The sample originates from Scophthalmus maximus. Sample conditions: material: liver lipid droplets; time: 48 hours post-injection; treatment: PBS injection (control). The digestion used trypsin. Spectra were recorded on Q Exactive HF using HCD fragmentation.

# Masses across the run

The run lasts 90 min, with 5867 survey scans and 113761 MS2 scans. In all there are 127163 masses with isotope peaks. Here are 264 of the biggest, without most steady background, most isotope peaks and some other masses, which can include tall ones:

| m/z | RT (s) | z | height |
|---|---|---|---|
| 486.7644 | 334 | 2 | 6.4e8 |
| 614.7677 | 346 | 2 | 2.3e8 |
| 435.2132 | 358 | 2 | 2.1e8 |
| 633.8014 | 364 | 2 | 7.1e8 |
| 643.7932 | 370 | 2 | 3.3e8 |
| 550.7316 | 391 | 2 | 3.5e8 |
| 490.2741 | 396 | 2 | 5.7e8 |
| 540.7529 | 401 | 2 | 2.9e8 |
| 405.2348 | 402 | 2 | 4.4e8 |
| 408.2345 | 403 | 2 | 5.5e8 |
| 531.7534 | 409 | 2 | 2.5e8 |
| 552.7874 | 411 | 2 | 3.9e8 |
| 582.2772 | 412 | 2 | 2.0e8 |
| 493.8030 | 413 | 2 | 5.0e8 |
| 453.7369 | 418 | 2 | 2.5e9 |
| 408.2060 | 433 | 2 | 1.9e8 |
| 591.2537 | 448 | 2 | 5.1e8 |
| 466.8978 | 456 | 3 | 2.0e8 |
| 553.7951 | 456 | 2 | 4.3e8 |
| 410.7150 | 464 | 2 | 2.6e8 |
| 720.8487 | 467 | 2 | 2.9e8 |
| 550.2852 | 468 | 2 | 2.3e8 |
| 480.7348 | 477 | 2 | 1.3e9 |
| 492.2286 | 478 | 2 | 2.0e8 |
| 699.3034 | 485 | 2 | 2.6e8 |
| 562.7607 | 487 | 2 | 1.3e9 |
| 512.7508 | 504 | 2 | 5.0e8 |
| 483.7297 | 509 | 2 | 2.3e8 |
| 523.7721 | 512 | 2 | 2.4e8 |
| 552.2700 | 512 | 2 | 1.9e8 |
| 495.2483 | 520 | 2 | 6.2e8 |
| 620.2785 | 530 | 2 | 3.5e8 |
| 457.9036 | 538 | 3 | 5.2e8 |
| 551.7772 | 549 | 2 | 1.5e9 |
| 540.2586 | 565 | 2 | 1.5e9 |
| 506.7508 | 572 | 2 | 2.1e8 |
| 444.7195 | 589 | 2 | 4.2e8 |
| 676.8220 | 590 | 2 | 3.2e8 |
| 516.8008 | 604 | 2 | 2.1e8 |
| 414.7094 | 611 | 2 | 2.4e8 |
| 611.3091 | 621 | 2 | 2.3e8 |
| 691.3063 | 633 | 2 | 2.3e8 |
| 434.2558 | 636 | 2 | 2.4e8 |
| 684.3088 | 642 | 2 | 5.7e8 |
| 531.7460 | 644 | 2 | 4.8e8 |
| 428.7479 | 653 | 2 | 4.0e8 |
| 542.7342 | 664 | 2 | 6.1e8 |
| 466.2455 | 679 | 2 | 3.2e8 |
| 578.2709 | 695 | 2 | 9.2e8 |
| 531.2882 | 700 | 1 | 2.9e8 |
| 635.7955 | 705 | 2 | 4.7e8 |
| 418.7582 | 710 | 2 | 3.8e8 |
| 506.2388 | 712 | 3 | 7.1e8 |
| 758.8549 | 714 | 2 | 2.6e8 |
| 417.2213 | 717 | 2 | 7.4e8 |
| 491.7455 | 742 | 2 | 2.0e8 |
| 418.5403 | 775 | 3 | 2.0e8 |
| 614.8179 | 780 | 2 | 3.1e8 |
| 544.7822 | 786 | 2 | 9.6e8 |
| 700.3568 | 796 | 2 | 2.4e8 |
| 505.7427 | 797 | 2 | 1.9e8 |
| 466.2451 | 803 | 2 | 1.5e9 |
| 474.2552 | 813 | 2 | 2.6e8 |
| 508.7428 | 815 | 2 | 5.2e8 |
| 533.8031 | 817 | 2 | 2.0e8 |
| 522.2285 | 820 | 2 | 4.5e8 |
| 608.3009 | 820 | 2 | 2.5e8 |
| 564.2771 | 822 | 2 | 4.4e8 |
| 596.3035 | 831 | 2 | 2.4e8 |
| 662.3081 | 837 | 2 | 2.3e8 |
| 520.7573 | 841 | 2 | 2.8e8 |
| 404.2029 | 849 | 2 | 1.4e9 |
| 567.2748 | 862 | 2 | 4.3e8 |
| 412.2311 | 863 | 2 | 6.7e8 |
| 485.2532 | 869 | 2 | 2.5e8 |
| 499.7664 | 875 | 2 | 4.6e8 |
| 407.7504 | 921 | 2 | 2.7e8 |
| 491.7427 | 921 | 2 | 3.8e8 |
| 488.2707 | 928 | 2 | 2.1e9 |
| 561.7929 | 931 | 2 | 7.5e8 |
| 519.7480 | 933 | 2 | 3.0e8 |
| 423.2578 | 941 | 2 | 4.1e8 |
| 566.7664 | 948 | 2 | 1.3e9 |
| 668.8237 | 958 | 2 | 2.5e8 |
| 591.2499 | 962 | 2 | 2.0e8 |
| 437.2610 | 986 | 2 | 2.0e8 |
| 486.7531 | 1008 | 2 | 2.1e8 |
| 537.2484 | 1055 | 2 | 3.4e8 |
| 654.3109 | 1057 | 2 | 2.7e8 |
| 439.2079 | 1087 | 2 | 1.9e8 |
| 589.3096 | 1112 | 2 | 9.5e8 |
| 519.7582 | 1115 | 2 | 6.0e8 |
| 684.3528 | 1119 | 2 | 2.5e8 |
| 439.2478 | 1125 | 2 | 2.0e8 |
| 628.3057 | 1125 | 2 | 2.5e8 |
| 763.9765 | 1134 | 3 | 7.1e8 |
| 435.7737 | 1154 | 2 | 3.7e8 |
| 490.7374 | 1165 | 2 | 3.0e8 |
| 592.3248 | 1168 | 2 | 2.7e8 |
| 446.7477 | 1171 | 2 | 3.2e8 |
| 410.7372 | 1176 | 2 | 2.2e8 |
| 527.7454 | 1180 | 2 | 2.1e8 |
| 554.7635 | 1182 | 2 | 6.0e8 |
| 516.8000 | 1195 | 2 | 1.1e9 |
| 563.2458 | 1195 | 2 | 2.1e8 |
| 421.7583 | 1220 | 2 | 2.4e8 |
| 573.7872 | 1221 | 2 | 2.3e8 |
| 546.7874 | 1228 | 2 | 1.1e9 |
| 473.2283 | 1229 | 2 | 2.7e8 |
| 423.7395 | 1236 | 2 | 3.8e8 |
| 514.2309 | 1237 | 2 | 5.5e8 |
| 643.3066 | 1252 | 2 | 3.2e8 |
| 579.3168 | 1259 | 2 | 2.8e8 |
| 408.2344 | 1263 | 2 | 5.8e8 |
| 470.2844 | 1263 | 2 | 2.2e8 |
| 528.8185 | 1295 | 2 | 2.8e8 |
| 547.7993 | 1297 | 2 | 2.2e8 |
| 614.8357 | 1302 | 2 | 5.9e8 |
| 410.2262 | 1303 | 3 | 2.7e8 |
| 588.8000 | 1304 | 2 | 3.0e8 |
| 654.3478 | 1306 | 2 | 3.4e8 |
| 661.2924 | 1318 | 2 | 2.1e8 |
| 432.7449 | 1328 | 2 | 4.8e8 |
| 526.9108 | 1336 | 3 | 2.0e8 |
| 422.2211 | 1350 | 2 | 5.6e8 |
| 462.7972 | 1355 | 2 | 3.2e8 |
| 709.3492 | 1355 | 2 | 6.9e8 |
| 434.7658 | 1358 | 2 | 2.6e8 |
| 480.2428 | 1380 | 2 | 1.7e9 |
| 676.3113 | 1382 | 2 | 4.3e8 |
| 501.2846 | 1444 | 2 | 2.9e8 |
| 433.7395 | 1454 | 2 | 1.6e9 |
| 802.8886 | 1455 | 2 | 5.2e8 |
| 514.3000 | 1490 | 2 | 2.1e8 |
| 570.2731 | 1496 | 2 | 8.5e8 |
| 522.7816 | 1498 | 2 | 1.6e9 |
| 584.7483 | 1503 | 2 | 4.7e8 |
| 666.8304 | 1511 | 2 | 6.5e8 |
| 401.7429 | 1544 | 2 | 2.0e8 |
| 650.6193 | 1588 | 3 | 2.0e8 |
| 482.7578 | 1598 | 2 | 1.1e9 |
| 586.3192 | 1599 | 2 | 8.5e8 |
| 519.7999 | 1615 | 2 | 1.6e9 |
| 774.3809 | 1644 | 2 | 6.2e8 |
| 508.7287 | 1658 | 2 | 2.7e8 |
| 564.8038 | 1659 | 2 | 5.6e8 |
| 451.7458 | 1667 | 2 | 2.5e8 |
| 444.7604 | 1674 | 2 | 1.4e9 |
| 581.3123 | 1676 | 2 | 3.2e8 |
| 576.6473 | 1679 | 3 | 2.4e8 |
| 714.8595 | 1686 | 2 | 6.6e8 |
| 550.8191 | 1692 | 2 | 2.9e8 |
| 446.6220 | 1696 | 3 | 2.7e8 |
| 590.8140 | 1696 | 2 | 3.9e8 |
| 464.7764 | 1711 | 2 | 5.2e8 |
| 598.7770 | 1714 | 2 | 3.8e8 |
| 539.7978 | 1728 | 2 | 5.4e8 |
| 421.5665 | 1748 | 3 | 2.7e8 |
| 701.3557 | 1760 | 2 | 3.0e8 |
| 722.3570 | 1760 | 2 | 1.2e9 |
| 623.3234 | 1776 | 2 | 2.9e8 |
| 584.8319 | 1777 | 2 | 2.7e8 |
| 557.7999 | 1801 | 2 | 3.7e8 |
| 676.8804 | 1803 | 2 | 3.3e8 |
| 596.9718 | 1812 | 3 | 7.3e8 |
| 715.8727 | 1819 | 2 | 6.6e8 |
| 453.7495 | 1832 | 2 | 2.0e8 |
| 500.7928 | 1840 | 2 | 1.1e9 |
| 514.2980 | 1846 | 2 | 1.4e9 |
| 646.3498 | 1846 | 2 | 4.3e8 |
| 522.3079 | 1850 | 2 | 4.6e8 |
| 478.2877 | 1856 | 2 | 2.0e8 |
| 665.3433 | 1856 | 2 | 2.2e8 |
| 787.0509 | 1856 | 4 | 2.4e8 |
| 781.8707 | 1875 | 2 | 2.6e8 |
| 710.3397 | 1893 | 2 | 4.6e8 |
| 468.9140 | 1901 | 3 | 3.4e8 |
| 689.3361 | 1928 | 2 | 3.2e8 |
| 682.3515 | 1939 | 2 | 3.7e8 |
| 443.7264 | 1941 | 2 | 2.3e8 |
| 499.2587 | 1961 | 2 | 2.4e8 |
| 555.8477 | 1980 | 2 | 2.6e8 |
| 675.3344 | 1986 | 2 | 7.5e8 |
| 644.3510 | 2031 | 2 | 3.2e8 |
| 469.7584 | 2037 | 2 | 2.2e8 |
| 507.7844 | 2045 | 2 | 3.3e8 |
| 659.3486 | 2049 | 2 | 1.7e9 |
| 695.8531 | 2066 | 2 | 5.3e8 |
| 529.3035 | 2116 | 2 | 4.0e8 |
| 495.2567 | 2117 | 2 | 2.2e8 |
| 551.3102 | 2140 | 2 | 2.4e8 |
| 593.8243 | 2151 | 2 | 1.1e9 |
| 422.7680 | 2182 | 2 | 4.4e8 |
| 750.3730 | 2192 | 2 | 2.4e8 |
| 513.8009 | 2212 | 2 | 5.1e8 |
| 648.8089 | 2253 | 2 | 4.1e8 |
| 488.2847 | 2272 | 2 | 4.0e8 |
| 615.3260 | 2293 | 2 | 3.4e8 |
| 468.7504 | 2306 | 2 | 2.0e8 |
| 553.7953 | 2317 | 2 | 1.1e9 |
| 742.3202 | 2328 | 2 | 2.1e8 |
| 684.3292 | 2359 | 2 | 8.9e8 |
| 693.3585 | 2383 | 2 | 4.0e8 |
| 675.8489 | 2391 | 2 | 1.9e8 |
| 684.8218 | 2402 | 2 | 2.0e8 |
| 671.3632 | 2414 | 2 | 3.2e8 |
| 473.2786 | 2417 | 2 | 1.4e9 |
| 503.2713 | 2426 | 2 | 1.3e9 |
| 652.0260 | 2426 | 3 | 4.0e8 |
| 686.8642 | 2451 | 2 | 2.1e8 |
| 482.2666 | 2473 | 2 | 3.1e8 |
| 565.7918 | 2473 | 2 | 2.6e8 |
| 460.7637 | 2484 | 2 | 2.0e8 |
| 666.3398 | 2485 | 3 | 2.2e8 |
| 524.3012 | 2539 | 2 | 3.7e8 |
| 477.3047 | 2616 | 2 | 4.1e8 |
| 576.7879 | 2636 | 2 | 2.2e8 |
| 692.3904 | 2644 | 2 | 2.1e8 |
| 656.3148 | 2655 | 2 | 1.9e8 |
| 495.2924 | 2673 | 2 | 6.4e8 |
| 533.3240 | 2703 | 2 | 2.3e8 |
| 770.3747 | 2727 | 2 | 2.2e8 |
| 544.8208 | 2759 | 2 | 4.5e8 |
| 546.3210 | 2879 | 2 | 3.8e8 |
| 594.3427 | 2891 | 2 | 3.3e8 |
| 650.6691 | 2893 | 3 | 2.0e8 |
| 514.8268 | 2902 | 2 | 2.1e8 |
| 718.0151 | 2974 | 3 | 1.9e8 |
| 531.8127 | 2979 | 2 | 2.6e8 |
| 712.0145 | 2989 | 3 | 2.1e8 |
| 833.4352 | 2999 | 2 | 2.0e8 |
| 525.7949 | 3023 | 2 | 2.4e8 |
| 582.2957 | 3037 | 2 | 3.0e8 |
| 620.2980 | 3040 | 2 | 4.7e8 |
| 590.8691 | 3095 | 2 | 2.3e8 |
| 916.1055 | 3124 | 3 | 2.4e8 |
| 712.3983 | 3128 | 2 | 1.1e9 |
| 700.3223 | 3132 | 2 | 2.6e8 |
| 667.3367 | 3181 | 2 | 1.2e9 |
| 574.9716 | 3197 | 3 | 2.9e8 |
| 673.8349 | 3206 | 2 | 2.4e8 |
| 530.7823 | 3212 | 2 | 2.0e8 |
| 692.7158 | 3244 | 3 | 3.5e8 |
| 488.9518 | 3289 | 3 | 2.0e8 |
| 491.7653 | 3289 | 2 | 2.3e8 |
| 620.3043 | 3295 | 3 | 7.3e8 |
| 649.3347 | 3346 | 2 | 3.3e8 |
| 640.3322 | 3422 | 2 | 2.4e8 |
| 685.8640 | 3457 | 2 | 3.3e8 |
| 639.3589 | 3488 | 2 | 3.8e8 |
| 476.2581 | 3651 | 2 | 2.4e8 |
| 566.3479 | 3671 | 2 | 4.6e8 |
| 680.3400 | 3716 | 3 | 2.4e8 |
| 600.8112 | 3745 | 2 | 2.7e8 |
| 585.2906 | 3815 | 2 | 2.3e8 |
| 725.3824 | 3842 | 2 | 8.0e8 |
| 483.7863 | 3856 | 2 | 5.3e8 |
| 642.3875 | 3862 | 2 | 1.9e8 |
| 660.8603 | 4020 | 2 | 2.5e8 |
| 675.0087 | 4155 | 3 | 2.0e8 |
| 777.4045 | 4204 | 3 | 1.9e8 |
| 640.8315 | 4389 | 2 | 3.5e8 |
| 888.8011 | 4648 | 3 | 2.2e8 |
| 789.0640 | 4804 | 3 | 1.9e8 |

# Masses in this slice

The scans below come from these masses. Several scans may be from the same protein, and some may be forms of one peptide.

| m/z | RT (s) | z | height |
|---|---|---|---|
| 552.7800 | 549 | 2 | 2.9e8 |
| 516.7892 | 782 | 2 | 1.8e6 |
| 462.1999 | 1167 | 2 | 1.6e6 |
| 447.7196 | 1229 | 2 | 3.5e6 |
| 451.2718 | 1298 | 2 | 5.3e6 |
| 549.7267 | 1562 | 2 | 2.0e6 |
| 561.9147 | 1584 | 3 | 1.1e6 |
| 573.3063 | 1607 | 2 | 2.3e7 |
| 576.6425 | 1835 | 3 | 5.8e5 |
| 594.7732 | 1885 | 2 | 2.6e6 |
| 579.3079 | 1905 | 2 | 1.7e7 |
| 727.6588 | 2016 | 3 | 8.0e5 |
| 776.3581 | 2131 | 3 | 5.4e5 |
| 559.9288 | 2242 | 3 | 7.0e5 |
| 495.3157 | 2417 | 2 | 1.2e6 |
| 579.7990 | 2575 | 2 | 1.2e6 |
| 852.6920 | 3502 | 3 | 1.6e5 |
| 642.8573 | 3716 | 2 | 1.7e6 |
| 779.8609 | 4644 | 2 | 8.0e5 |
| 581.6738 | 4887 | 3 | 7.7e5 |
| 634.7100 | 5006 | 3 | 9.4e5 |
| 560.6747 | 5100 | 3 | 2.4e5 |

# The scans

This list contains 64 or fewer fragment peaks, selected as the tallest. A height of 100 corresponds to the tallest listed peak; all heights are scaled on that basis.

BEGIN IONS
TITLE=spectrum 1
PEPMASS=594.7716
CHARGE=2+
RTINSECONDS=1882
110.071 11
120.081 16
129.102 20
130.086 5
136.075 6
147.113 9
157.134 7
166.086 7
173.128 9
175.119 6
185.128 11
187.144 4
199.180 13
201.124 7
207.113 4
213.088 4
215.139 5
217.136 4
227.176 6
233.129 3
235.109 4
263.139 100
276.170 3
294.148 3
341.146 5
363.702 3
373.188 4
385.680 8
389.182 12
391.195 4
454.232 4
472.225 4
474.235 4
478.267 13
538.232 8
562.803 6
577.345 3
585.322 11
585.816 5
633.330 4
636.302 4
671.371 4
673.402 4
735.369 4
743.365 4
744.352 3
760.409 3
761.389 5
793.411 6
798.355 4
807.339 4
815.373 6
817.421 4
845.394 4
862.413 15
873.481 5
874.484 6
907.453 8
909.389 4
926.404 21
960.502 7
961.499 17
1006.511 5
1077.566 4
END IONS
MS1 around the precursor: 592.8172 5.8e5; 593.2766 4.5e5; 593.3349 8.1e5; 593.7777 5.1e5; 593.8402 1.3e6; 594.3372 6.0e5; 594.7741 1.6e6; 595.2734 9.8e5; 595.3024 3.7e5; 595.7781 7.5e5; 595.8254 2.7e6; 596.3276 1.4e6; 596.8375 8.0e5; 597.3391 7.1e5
Peaks accounted for: 166.086 [y1], 263.139 [y2], 276.170 [b2], 391.195 [b3], 538.232 [b4], 798.355 [b6], 926.404 [b7], 373.188 [b3-18], 474.235 [b4-64], 862.413 [b7-64], 909.389 [b7-17], 389.182 [int. PYQ], 120.081 [F immonium], 136.075 [Y immonium]
Best match: FKDM[+15.9949]PYQPF
Confidence: near certain

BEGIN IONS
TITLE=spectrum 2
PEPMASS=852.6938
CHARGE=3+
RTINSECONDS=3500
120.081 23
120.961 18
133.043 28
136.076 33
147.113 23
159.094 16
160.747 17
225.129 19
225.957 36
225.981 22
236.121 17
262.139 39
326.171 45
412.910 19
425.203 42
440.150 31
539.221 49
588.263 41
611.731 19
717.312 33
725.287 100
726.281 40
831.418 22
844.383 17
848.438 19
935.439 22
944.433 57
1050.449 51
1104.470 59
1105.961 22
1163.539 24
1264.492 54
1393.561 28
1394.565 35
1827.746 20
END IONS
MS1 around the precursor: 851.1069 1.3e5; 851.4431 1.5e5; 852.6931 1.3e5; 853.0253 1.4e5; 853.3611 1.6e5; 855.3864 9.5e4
Peaks accounted for: 147.113 [y1], 262.139 [y2], 425.203 [y3], 588.263 [y4], 717.312 [y5], 944.433 [y8], 1104.470 [y9], 1264.492 [y10], 1393.561 [y11], 440.150 [b3], 539.221 [b4], 725.287 [b6], 1050.449 [b9], 1163.539 [b10], 326.171 [int. DPL], 133.043 [C(cam) immonium], 136.076 [Y immonium], 1394.565 [y11 isotope]
Best match: YM[+15.9949]EVADPLDIEC[+57.0215]C[+57.0215]GGLEYYDK
Confidence: near certain

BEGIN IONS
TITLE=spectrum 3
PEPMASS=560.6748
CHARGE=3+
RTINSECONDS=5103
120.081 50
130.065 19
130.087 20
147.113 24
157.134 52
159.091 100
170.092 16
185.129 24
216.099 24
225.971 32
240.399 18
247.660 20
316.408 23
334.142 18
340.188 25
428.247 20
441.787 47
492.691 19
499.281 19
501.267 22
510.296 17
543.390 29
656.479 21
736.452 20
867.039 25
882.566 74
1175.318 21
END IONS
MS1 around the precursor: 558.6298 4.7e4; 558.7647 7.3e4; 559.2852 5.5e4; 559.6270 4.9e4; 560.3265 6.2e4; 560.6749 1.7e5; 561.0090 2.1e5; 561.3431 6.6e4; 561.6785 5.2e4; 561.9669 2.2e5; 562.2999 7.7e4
Peaks accounted for: 147.113 [y1], 543.390 [y5], 656.479 [y6], 882.566 [y8], 441.787 [y8^2], 185.129 [b2], 130.087 [y1-17], 157.134 [a2], 216.099 [int. TN], 340.188 [int. PEI], 159.091 [W immonium]
Best match: ALTNIVWPEIALLVK
Confidence: very likely

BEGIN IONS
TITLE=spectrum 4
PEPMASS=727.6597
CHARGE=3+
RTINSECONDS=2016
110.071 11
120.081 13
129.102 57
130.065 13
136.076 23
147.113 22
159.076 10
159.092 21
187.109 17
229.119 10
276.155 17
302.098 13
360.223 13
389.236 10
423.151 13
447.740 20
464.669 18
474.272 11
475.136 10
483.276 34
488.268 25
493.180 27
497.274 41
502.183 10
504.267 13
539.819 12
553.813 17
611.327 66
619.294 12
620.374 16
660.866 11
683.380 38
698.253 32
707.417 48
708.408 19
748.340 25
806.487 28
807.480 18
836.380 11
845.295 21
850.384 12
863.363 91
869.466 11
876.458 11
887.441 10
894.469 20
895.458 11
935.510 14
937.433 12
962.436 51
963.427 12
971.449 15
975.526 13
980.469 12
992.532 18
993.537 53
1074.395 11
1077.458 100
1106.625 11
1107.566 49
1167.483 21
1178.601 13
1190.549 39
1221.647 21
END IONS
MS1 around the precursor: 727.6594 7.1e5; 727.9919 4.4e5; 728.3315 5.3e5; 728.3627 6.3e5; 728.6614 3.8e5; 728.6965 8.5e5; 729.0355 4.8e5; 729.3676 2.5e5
Peaks accounted for: 147.113 [y1], 360.223 [y3], 620.374 [y5], 707.417 [y6], 806.487 [y7], 935.510 [y8], 992.532 [y9], 1107.566 [y10], 1178.601 [y11], 698.253 [b6], 845.295 [b7], 423.151 [b7^2], 502.183 [b9^2], 1074.395 [b10], 129.102 [y1-18], 975.526 [y9-17], 488.268 [y9-17^2], 937.433 [y18-18^2], 464.669 [b8-18^2], 493.180 [b9-18^2], 302.098 [int. N[+0.9840]GE], 474.272 [int. FINV], 110.071 [H immonium], 120.081 [F immonium]
Best match: C[+57.0215]EHDGVM[+15.9949]TGAN[+0.9840]GEVSFINVK
Confidence: near certain

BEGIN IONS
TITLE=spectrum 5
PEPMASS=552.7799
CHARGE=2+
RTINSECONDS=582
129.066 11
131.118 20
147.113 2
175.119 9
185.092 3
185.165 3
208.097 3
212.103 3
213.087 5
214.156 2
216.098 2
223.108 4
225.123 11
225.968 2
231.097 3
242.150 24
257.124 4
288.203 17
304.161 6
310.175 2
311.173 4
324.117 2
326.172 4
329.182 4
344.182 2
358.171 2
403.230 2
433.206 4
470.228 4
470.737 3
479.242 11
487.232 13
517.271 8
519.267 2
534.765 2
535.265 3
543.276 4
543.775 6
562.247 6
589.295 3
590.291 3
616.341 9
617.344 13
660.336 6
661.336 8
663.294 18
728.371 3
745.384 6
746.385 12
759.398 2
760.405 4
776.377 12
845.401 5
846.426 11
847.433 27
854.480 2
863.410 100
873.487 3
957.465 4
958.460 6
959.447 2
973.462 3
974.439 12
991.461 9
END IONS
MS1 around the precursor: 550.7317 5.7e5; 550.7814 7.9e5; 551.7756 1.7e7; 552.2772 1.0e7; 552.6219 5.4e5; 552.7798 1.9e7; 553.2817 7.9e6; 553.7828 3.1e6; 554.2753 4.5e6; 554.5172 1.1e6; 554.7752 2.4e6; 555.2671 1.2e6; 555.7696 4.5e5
Peaks accounted for: 175.119 [y1], 304.161 [y2], 433.206 [y3], 562.247 [y4], 663.294 [y5], 776.377 [y6], 863.410 [y7], 991.461 [y8], 242.150 [b2], 329.182 [b3], 845.401 [y7-18], 973.462 [y8-18], 974.439 [y8-17], 487.232 [y8-18^2], 225.123 [b2-17], 311.173 [b3-18], 214.156 [a2], 543.775 [precursor-18^2], 213.087 [int. TE-18], 216.098 [int. QS], 231.097 [int. TE], 326.172 [int. LTE-18], 344.182 [int. LTE]
Best match: IQSLTEEER
Confidence: near certain
Apparently also in the isolation window: GAQTEVNDLR (2+), giving 129.066 [b2], 257.124 [b3], 288.203 [y2], 358.171 [b4], 403.230 [y3], 517.271 [y4], 616.341 [y5], 745.384 [y6], 846.426 [y7]

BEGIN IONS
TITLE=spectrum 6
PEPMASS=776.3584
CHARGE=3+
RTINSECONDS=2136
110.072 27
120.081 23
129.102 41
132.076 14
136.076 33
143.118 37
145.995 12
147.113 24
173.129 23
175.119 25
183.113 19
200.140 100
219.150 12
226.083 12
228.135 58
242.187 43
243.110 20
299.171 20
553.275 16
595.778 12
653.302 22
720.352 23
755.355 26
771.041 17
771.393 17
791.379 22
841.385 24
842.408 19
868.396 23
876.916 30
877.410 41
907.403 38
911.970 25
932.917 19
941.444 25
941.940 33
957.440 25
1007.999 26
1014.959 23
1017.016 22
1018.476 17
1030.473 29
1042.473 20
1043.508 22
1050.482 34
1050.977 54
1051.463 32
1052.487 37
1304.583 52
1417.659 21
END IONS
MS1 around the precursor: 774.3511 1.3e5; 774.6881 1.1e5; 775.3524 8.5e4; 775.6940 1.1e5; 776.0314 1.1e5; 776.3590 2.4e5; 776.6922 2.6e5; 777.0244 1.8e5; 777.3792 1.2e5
Peaks accounted for: 175.119 [y1], 791.379 [y6], 1052.487 [y8], 1304.583 [y10], 1417.659 [y11], 841.385 [y13^2], 876.916 [y14^2], 941.444 [y15^2], 1014.959 [y16^2], 1050.482 [y17^2], 228.135 [b2], 299.171 [b3], 868.396 [y14-17^2], 932.917 [y15-17^2], 200.140 [a2], 110.072 [H immonium], 120.081 [F immonium], 136.076 [Y immonium], 941.940 [y15^2 isotope], 1050.977 [y17^2 isotope]
Best match: NLAM[+15.9949]EATYIN[+0.9840]HNFSQQC[+57.0215]LR
Confidence: likely
Competing matches: NLAM[+15.9949]EATYINHN[+0.9840]FSQQC[+57.0215]LR - long shot

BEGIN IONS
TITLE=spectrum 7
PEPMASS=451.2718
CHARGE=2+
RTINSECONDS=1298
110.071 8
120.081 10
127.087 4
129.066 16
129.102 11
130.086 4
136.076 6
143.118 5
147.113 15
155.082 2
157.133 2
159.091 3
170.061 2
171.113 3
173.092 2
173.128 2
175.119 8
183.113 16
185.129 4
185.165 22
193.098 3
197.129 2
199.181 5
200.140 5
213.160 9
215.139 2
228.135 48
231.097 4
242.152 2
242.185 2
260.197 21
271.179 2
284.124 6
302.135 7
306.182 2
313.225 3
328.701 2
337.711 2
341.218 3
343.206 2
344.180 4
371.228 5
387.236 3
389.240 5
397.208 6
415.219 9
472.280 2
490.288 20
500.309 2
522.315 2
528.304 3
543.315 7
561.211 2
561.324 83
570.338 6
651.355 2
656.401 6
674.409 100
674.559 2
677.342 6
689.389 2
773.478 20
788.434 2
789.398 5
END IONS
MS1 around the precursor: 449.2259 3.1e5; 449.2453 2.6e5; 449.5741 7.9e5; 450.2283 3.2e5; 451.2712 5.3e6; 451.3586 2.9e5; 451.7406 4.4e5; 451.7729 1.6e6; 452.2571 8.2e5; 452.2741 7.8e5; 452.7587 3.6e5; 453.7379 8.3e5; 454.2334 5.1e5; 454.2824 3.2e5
Peaks accounted for: 147.113 [y1], 260.197 [y2], 389.240 [y3], 490.288 [y4], 561.324 [y5], 674.409 [y6], 337.711 [y6^2], 773.478 [y7], 129.066 [b2], 228.135 [b3], 341.218 [b4], 129.102 [y1-18], 130.086 [y1-17], 242.185 [y2-18], 371.228 [y3-18], 472.280 [y4-18], 543.315 [y5-18], 656.401 [y6-18], 328.701 [y6-18^2], 200.140 [a3], 313.225 [a4], 143.118 [int. AV-28], 155.082 [int. AT-18], 157.133 [int. LA-28], 171.113 [int. AV], 173.092 [int. AT], 185.129 [int. LA], 185.165 [int. VL-28], 213.160 [int. VL], 231.097 [int. TE], 284.124 [int. ATE-18], 302.135 [int. ATE], 344.180 [int. TEL], 415.219 [int. LATE]
Best match: GAVLATELK
Confidence: near certain

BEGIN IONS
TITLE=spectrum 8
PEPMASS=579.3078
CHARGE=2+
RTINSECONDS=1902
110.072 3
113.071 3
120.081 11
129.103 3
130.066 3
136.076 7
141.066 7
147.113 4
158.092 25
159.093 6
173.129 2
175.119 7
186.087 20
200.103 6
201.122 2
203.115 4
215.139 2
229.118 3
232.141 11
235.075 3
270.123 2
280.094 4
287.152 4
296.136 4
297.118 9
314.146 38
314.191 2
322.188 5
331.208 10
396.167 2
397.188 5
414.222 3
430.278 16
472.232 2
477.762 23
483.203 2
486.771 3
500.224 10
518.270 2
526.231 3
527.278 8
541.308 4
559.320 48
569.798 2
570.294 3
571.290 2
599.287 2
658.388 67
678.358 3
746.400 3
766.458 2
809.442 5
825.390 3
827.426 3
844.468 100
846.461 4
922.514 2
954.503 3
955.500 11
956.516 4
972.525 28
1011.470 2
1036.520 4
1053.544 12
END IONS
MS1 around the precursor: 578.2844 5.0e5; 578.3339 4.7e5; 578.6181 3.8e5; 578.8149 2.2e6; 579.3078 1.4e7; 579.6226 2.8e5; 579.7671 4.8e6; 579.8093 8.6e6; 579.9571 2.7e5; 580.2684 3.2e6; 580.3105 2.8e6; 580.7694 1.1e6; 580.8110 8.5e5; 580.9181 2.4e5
Peaks accounted for: 175.119 [y1], 232.141 [y2], 331.208 [y3], 430.278 [y4], 559.320 [y5], 658.388 [y6], 844.468 [y7], 972.525 [y8], 486.771 [y8^2], 186.087 [b2], 314.146 [b3], 500.224 [b4], 541.308 [y5-18], 414.222 [y7-17^2], 955.500 [y8-17], 477.762 [y8-18^2], 296.136 [b3-18], 297.118 [b3-17], 483.203 [b4-17], 158.092 [a2], 472.232 [a4], 200.103 [int. AQ], 201.122 [int. VE-28], 229.118 [int. VE], 159.093 [W immonium]
Best match: NAQWVEVVGR
Confidence: near certain

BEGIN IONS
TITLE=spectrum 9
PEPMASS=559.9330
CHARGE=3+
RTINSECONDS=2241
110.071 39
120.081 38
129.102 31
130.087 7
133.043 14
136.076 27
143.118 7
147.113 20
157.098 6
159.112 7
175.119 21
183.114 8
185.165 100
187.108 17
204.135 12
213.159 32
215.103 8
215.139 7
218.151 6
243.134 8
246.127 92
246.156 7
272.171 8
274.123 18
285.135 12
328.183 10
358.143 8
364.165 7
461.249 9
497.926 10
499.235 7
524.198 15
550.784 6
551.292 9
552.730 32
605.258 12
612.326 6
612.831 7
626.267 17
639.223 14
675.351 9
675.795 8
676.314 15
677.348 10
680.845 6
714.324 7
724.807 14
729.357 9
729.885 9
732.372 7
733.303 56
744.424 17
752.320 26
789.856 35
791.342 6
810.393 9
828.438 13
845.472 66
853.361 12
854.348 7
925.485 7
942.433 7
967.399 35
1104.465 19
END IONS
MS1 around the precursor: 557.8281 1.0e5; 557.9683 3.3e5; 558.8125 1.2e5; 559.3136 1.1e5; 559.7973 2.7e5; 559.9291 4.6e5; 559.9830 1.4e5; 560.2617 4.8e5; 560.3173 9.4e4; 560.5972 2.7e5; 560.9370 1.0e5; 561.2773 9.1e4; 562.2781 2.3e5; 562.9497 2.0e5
Peaks accounted for: 147.113 [y1], 204.135 [y2], 364.165 [y3], 524.198 [y4], 639.223 [y5], 752.320 [y6], 853.361 [y7], 967.399 [y8], 1104.465 [y9], 552.730 [y9^2], 626.267 [y10^2], 675.795 [y11^2], 733.303 [y12^2], 789.856 [y13^2], 213.159 [b2], 328.183 [b3], 129.102 [y1-18], 130.087 [y1-17], 187.108 [y2-17], 724.807 [y12-17^2], 185.165 [a2], 215.103 [int. DV], 215.139 [int. TL], 285.135 [int. FH], 110.071 [H immonium], 120.081 [F immonium], 133.043 [C(cam) immonium]
Best match: VLDVFHNTLDC[+57.0215]C[+57.0215]GK
Confidence: very likely

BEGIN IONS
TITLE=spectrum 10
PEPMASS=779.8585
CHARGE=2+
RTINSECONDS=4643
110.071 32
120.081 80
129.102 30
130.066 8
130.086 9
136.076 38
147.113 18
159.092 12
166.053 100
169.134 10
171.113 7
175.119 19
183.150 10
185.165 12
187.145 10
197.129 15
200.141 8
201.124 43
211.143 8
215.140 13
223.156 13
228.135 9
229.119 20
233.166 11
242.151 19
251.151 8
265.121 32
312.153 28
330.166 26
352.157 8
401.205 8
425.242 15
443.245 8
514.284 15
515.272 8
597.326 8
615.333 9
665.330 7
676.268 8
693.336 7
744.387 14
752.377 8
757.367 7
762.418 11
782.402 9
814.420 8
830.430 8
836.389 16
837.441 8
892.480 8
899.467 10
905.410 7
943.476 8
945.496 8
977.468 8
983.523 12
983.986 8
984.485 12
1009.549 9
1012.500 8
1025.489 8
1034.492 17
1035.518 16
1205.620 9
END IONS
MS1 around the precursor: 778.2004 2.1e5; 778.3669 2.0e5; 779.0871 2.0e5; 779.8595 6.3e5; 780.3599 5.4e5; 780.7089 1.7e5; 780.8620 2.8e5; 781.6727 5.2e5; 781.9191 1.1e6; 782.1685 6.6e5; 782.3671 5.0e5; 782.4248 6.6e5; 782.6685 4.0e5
Peaks accounted for: 166.053 [y1], 265.121 [y2], 352.157 [y3], 229.119 [b2], 330.166 [b3], 443.245 [b4], 514.284 [b5], 615.333 [b6], 762.418 [b7], 312.153 [b3-18], 425.242 [b4-18], 597.326 [b6-18], 744.387 [b7-18], 201.124 [a2], 187.145 [int. IT-28], 197.129 [int. IT-18], 215.140 [int. IT], 120.081 [F immonium]
Best match: DITLATFMDQASVM[+15.9949]
Confidence: near certain

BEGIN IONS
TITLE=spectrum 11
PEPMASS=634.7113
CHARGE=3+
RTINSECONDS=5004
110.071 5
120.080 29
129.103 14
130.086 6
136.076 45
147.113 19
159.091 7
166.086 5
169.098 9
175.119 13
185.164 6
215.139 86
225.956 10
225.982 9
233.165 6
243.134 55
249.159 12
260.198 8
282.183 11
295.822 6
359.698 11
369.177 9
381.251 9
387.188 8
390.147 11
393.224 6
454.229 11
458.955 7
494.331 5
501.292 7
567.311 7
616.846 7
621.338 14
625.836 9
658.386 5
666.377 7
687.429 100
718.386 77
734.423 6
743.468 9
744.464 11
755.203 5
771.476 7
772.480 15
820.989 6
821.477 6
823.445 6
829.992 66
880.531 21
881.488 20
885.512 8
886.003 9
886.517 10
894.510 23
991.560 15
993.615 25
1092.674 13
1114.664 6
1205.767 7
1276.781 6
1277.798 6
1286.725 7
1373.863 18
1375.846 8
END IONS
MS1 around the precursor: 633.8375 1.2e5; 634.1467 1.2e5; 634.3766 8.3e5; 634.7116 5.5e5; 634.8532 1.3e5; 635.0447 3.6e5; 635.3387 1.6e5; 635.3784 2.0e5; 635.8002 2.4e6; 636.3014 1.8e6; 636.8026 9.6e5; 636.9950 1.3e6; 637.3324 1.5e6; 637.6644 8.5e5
Peaks accounted for: 147.113 [y1], 260.198 [y2], 743.468 [y6], 880.531 [y7], 993.615 [y8], 1092.674 [y9], 1205.767 [y10], 1276.781 [y11], 1373.863 [y12], 687.429 [y12^2], 772.480 [y14^2], 829.992 [y15^2], 894.510 [y16^2], 243.134 [b2], 821.477 [b15^2], 129.103 [y1-18], 130.086 [y1-17], 820.989 [y15-18^2], 885.512 [y16-18^2], 886.003 [y16-17^2], 215.139 [a2], 169.098 [int. PA], 282.183 [int. LPA], 381.251 [int. PALV], 494.331 [int. PALVL], 110.071 [H immonium]
Best match: IEN[+0.9840]GLPALVLHEIQLLK as its M+1 isotope
Confidence: very likely

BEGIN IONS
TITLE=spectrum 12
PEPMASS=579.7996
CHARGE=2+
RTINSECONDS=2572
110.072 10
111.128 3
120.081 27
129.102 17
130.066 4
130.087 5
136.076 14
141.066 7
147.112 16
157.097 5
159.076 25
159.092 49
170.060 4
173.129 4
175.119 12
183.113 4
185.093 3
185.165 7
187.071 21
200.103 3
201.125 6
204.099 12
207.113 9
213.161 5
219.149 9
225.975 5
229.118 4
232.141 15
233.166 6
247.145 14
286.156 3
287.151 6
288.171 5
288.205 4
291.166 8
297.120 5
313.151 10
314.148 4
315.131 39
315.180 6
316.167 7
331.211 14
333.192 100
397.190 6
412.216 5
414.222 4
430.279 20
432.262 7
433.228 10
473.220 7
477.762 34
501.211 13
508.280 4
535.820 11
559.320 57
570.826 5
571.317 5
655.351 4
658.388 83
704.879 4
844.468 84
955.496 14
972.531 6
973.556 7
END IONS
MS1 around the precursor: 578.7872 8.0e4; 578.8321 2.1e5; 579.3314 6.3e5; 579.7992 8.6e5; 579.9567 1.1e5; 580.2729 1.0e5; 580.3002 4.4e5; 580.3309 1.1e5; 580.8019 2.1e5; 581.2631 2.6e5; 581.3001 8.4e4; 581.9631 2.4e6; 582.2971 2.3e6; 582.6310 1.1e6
Against scan 8, the neutral mass is about 0.98 Da heavier. The peaks in common include scan 8's y1, y2, y3, y4, y5, y6, y7 and y8. Moved by the same mass: that scan's b2 to 187.071, b3 to 315.131, b4 to 501.211.
Peaks accounted for: 175.119 [y1], 232.141 [y2], 331.211 [y3], 430.279 [y4], 559.320 [y5], 658.388 [y6], 844.468 [y7], 972.531 [y8], 187.071 [b2], 315.131 [b3], 501.211 [b4], 414.222 [y7-17^2], 955.496 [y8-17], 477.762 [y8-18^2], 297.120 [b3-18], 159.076 [a2], 129.102 [int. VG-28], 157.097 [int. VG], 200.103 [int. AQ], 201.125 [int. VE-28], 229.118 [int. VE], 286.156 [int. WV], 159.092 [W immonium]
Best match: N[+0.9840]AQWVEVVGR
Confidence: near certain

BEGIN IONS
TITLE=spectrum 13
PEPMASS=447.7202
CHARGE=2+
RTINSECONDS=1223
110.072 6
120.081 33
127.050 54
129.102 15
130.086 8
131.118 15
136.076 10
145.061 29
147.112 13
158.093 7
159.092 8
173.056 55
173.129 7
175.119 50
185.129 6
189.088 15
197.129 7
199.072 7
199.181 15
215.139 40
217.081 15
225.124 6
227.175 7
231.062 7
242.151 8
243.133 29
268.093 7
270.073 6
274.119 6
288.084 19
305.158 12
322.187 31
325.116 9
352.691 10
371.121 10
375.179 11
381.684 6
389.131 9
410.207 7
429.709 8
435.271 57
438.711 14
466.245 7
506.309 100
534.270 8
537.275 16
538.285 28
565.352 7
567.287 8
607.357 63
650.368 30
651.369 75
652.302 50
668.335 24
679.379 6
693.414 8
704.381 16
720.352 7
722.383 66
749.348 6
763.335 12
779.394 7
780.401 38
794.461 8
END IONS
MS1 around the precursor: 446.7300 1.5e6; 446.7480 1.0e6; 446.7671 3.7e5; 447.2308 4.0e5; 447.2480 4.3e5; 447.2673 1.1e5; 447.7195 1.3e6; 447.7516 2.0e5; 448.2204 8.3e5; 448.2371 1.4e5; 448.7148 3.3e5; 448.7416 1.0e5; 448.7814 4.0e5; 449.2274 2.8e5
Peaks accounted for: 175.119 [y1], 322.187 [y2], 435.271 [y3], 506.309 [y4], 607.357 [y5], 722.383 [y6], 173.056 [b2], 288.084 [b3], 389.131 [b4], 158.093 [y1-17], 305.158 [y2-17], 352.691 [y6-18^2], 410.207 [y7-18^2], 270.073 [b3-18], 371.121 [b4-18], 145.061 [a2], 438.711 [precursor-18^2], 185.129 [int. AL], 189.088 [int. DT-28], 199.072 [int. DT-18], 217.081 [int. DT], 231.062 [int. DD], 120.081 [F immonium]
Best match: GDDTALFR
Confidence: near certain

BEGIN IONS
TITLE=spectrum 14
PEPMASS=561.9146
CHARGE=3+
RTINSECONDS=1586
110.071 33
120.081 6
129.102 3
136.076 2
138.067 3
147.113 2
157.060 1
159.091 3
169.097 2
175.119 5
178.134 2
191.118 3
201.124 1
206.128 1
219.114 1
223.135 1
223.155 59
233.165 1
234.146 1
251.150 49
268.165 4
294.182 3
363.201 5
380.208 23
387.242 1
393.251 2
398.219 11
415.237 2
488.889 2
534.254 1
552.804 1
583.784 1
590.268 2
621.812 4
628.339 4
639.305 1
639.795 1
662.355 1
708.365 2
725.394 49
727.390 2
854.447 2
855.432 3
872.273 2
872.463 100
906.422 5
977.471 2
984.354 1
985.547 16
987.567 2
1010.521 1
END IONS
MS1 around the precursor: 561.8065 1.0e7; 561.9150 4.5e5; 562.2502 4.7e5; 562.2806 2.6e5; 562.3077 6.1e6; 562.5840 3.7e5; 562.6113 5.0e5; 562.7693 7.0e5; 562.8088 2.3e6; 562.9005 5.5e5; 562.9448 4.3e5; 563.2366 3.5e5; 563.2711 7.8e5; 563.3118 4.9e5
Peaks accounted for: 175.119 [y1], 534.254 [y8^2], 583.784 [y9^2], 639.305 [y10-18^2], 639.795 [y10-17^2], 120.081 [F immonium], 159.091 [W immonium]
Best match: SDWEVKEEM[+15.9949]DFPR
Confidence: very likely

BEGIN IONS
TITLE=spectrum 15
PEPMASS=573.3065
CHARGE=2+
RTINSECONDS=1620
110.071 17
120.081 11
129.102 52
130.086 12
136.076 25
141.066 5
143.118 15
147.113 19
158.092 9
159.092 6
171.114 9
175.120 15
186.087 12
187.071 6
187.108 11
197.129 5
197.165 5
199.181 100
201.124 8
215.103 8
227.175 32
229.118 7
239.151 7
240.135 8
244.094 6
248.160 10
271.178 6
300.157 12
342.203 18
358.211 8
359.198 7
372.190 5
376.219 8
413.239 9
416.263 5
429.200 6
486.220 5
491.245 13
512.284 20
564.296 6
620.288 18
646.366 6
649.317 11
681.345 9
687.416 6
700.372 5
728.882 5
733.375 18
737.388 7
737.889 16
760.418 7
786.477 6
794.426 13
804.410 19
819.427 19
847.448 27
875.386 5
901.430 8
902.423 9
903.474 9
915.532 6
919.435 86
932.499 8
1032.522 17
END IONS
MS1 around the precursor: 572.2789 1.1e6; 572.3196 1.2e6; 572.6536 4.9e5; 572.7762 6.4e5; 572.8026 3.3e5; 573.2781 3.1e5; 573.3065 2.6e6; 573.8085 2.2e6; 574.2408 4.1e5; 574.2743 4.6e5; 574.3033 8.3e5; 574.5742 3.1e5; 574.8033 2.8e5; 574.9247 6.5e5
Peaks accounted for: none
Best match: unidentified

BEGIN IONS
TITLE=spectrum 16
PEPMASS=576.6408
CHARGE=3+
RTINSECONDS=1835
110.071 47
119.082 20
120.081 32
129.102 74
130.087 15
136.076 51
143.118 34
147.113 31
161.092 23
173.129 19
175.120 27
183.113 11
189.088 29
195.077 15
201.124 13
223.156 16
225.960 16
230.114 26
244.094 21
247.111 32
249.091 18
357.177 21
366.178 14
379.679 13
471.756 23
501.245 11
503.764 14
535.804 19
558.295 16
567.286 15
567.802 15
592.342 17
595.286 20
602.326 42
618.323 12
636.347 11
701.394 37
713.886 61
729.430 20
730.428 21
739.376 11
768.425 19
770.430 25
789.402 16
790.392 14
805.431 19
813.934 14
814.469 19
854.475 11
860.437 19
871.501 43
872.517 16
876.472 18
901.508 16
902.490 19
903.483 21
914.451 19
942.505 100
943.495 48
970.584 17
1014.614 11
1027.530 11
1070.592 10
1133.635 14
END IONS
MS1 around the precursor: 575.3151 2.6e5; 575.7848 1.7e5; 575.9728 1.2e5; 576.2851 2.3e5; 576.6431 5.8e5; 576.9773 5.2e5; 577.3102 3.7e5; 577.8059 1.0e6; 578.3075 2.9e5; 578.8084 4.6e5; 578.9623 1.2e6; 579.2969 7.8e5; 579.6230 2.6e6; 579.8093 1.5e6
Peaks accounted for: none
Best match: unknown

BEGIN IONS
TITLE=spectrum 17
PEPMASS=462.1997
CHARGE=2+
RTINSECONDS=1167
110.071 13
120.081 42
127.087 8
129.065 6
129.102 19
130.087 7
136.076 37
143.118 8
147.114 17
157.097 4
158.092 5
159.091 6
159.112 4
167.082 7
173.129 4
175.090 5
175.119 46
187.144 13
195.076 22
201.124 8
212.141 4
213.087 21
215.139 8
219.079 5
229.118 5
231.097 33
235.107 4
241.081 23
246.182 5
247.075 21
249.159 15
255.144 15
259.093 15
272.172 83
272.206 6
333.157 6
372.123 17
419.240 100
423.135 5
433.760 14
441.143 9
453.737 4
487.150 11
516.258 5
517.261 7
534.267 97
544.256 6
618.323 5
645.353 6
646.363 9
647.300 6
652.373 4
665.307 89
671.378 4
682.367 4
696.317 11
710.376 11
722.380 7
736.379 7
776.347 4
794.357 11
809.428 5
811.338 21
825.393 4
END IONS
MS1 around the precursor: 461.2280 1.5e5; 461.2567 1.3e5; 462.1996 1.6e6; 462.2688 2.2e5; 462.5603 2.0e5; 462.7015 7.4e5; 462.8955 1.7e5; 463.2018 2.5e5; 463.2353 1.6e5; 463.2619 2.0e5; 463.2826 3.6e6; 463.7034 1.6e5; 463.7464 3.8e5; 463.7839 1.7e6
Peaks accounted for: 175.119 [y1], 272.172 [y2], 419.240 [y3], 534.267 [y4], 665.307 [y5], 333.157 [y5^2], 794.357 [y6], 259.093 [b2], 158.092 [y1-17], 255.144 [y2-17], 516.258 [y4-18], 647.300 [y5-18], 241.081 [b2-18], 372.123 [b3-18], 487.150 [b4-18], 231.097 [a2], 219.079 [int. MD-28], 247.075 [int. MD], 120.081 [F immonium]
Best match: EEMDFPR
Confidence: near certain

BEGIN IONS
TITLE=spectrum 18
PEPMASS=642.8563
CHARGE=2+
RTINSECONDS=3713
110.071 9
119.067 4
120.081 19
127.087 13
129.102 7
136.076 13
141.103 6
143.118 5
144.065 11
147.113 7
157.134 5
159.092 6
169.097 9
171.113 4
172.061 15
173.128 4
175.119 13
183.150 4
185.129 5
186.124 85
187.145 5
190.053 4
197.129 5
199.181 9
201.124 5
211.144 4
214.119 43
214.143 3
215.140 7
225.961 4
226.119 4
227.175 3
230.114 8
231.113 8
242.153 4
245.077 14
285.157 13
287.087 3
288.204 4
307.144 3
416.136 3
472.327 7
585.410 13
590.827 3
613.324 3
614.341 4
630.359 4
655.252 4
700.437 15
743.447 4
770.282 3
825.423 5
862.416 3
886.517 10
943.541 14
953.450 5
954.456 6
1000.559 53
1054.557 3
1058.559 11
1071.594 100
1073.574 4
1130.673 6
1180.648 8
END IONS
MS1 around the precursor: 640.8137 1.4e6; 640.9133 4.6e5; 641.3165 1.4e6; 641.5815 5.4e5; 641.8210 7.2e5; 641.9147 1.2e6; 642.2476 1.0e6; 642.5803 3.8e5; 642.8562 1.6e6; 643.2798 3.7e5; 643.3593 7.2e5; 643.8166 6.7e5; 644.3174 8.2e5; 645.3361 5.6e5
Peaks accounted for: none
Best match: no confident match

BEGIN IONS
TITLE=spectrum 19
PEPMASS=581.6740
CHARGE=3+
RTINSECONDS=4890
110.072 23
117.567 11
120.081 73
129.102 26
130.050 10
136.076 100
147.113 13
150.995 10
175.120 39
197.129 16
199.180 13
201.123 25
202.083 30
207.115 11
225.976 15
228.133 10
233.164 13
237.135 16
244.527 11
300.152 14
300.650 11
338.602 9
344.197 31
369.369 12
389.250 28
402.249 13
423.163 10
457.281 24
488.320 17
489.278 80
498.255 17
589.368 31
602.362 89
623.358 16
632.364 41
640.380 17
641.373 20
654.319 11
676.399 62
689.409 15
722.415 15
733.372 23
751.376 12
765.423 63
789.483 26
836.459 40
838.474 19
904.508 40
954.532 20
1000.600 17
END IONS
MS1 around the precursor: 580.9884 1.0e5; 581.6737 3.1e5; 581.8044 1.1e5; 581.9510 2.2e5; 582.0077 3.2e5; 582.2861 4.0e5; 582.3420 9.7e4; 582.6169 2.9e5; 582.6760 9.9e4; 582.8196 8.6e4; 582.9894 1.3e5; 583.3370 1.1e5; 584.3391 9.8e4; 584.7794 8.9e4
Peaks accounted for: 175.120 [y1], 389.250 [y3], 488.320 [y4], 589.368 [y5], 676.399 [y6], 789.483 [y7], 904.508 [y8], 197.129 [b2], 344.197 [b3], 457.281 [b4], 641.373 [b6], 954.532 [b9], 623.358 [b6-18], 498.255 [int. PSVVD], 120.081 [F immonium]
Best match: PVFIPSVVDLSTVITR
Confidence: near certain

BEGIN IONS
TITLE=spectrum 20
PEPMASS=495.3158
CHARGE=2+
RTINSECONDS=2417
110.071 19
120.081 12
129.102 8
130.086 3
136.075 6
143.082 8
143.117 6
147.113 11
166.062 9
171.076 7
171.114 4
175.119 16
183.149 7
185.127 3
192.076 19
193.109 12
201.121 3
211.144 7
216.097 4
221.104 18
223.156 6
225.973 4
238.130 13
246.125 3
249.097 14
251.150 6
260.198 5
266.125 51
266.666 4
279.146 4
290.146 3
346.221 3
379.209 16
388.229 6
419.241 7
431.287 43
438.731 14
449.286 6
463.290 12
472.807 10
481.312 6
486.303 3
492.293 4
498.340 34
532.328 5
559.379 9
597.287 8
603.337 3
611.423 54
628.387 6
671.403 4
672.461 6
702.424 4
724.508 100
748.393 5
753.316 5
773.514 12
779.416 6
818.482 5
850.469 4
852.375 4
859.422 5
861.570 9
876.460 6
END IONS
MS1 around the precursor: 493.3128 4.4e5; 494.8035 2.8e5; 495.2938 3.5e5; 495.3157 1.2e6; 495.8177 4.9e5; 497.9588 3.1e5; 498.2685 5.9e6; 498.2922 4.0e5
Peaks accounted for: 175.119 [y1], 498.340 [y4], 611.423 [y5], 724.508 [y6], 861.570 [y7], 431.287 [y7^2], 266.125 [b2], 379.209 [b3], 492.293 [b4], 702.424 [b6], 481.312 [y4-17], 238.130 [a2], 183.149 [int. LP-28], 211.144 [int. LP], 223.156 [int. HL-28], 251.150 [int. HL], 110.071 [H immonium]
Best match: [+57.0215]-AHLLPLLR
Confidence: likely

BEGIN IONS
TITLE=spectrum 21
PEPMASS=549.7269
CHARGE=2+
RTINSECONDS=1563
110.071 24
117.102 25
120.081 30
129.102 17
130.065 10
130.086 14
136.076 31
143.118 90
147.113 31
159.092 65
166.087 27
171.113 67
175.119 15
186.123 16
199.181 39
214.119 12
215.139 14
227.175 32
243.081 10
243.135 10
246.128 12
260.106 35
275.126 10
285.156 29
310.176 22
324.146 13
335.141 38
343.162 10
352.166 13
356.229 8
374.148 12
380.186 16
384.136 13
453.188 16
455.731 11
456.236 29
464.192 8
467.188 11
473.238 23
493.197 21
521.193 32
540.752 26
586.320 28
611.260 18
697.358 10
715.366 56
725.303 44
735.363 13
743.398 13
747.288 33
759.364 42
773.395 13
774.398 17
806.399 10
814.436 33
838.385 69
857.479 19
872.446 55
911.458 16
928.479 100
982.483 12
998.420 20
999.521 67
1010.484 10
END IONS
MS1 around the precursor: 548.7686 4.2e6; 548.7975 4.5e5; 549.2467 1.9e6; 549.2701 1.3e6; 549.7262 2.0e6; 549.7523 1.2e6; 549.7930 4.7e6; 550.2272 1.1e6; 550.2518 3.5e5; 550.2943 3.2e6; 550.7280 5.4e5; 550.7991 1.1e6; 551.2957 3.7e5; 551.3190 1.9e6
Peaks accounted for: 166.087 [y1], 352.166 [y2], 384.136 [b3], 521.193 [b4], 747.288 [b6], 374.148 [b6^2], 467.188 [b7^2], 493.197 [a4], 110.071 [H immonium], 120.081 [F immonium], 159.092 [W immonium]
Best match: MDHHPEWF
Confidence: long shot

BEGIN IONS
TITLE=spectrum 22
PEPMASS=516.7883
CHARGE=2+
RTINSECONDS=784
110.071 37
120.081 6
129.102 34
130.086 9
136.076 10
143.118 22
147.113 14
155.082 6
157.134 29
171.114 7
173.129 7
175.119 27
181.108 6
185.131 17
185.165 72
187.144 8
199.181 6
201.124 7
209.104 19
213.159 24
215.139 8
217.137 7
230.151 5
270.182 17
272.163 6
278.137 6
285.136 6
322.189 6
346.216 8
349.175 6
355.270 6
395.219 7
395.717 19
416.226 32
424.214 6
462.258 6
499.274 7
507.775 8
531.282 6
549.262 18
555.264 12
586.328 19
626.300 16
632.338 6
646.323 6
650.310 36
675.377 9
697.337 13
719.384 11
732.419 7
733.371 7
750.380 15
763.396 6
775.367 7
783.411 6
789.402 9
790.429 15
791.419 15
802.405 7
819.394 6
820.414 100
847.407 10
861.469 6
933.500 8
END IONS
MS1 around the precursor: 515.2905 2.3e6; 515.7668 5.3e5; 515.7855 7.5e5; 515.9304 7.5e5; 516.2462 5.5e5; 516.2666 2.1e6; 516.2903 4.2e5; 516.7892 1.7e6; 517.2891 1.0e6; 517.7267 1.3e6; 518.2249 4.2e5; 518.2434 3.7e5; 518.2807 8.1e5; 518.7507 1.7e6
Peaks accounted for: 147.113 [y1], 549.262 [y7], 650.310 [y8], 763.396 [y9], 820.414 [y10], 933.500 [y11], 213.159 [b2], 270.182 [b3], 129.102 [y1-18], 130.086 [y1-17], 802.405 [y10-18], 185.165 [a2]
Best match: VIGLTGGSGSGK
Confidence: near certain

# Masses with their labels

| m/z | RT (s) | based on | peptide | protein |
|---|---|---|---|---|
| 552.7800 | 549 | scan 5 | IQSLTEEER | Pterin-4-alpha-carbinolamine dehydratase (A0A2U9CCN3) |
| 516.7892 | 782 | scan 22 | VIGLTGGSGSGK | coasy |
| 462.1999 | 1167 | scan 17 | EEMDFPR | EIF3D |
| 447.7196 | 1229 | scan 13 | GDDTALFR | Tetraspanin (A0A2U9BXA2) |
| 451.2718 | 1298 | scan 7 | GAVLATELK | EIF3D |
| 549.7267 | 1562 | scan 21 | MDHHPEWF (only a guess) | Pterin-4-alpha-carbinolamine dehydratase (A0A2U9CCN3), if the peptide is right |
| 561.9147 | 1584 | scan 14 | SDWEVKEEM[+15.9949]DFPR | EIF3D |
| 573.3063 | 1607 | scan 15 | unlabelled | - |
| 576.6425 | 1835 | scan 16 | unlabelled | - |
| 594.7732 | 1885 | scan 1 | FKDM[+15.9949]PYQPF | EIF3D |
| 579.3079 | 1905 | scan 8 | NAQWVEVVGR | Pterin-4-alpha-carbinolamine dehydratase (A0A2U9CCN3) |
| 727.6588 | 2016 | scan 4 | C[+57.0215]EHDGVM[+15.9949]TGAN[+0.9840]GEVSFINVK | EIF3D |
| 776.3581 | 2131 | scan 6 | NLAM[+15.9949]EATYIN[+0.9840]HNFSQQC[+57.0215]LR (site uncertain) | EIF3D |
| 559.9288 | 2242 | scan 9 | VLDVFHNTLDC[+57.0215]C[+57.0215]GK | Tetraspanin (A0A2U9BXA2) |
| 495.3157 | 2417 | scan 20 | [+57.0215]-AHLLPLLR (uncertain) | Pterin-4-alpha-carbinolamine dehydratase (A0A2U9CCN3), if the peptide is right |
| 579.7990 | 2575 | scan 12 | N[+0.9840]AQWVEVVGR | Pterin-4-alpha-carbinolamine dehydratase (A0A2U9CCN3) |
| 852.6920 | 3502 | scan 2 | YM[+15.9949]EVADPLDIEC[+57.0215]C[+57.0215]GGLEYYDK | EIF3D |
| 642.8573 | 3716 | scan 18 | unlabelled | - |
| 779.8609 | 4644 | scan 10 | DITLATFMDQASVM[+15.9949] | Pterin-4-alpha-carbinolamine dehydratase (A0A2U9CCN3) |
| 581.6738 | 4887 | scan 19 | PVFIPSVVDLSTVITR | coasy |
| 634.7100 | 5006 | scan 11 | IEN[+0.9840]GLPALVLHEIQLLK as its M+1 isotope | coasy |
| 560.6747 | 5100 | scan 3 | ALTNIVWPEIALLVK | coasy |

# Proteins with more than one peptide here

- Scans 1, 2, 4, 6, 7, 14 and 17: 7 peptides of Eukaryotic translation initiation factor 3 subunit D (EIF3D, A0A6A4SIZ3). These scans cover residues 95-103, 237-249, 255-275, 382-400, 446-465 and 489-497 of its 621 residues.
- Scans 3, 11, 19 and 22: 4 peptides of Bifunctional coenzyme A synthase (coasy, A0A2U9CME8). These scans cover residues 55-70, 298-314, 355-366 and 434-448 of its 558 residues.
- Scans 5, 8, 10 and 12: 3 peptides of Pterin-4-alpha-carbinolamine dehydratase (SMAX5B_008809, A0A2U9CCN3). These scans cover residues 5-13, 22-31 and 89-102 of its 102 residues. Scans 20 and 21 may belong here too.
- Scans 9 and 13: 2 peptides of Tetraspanin (LOC118315271, A0A2U9BXA2). These scans cover residues 149-170 of its 238 residues.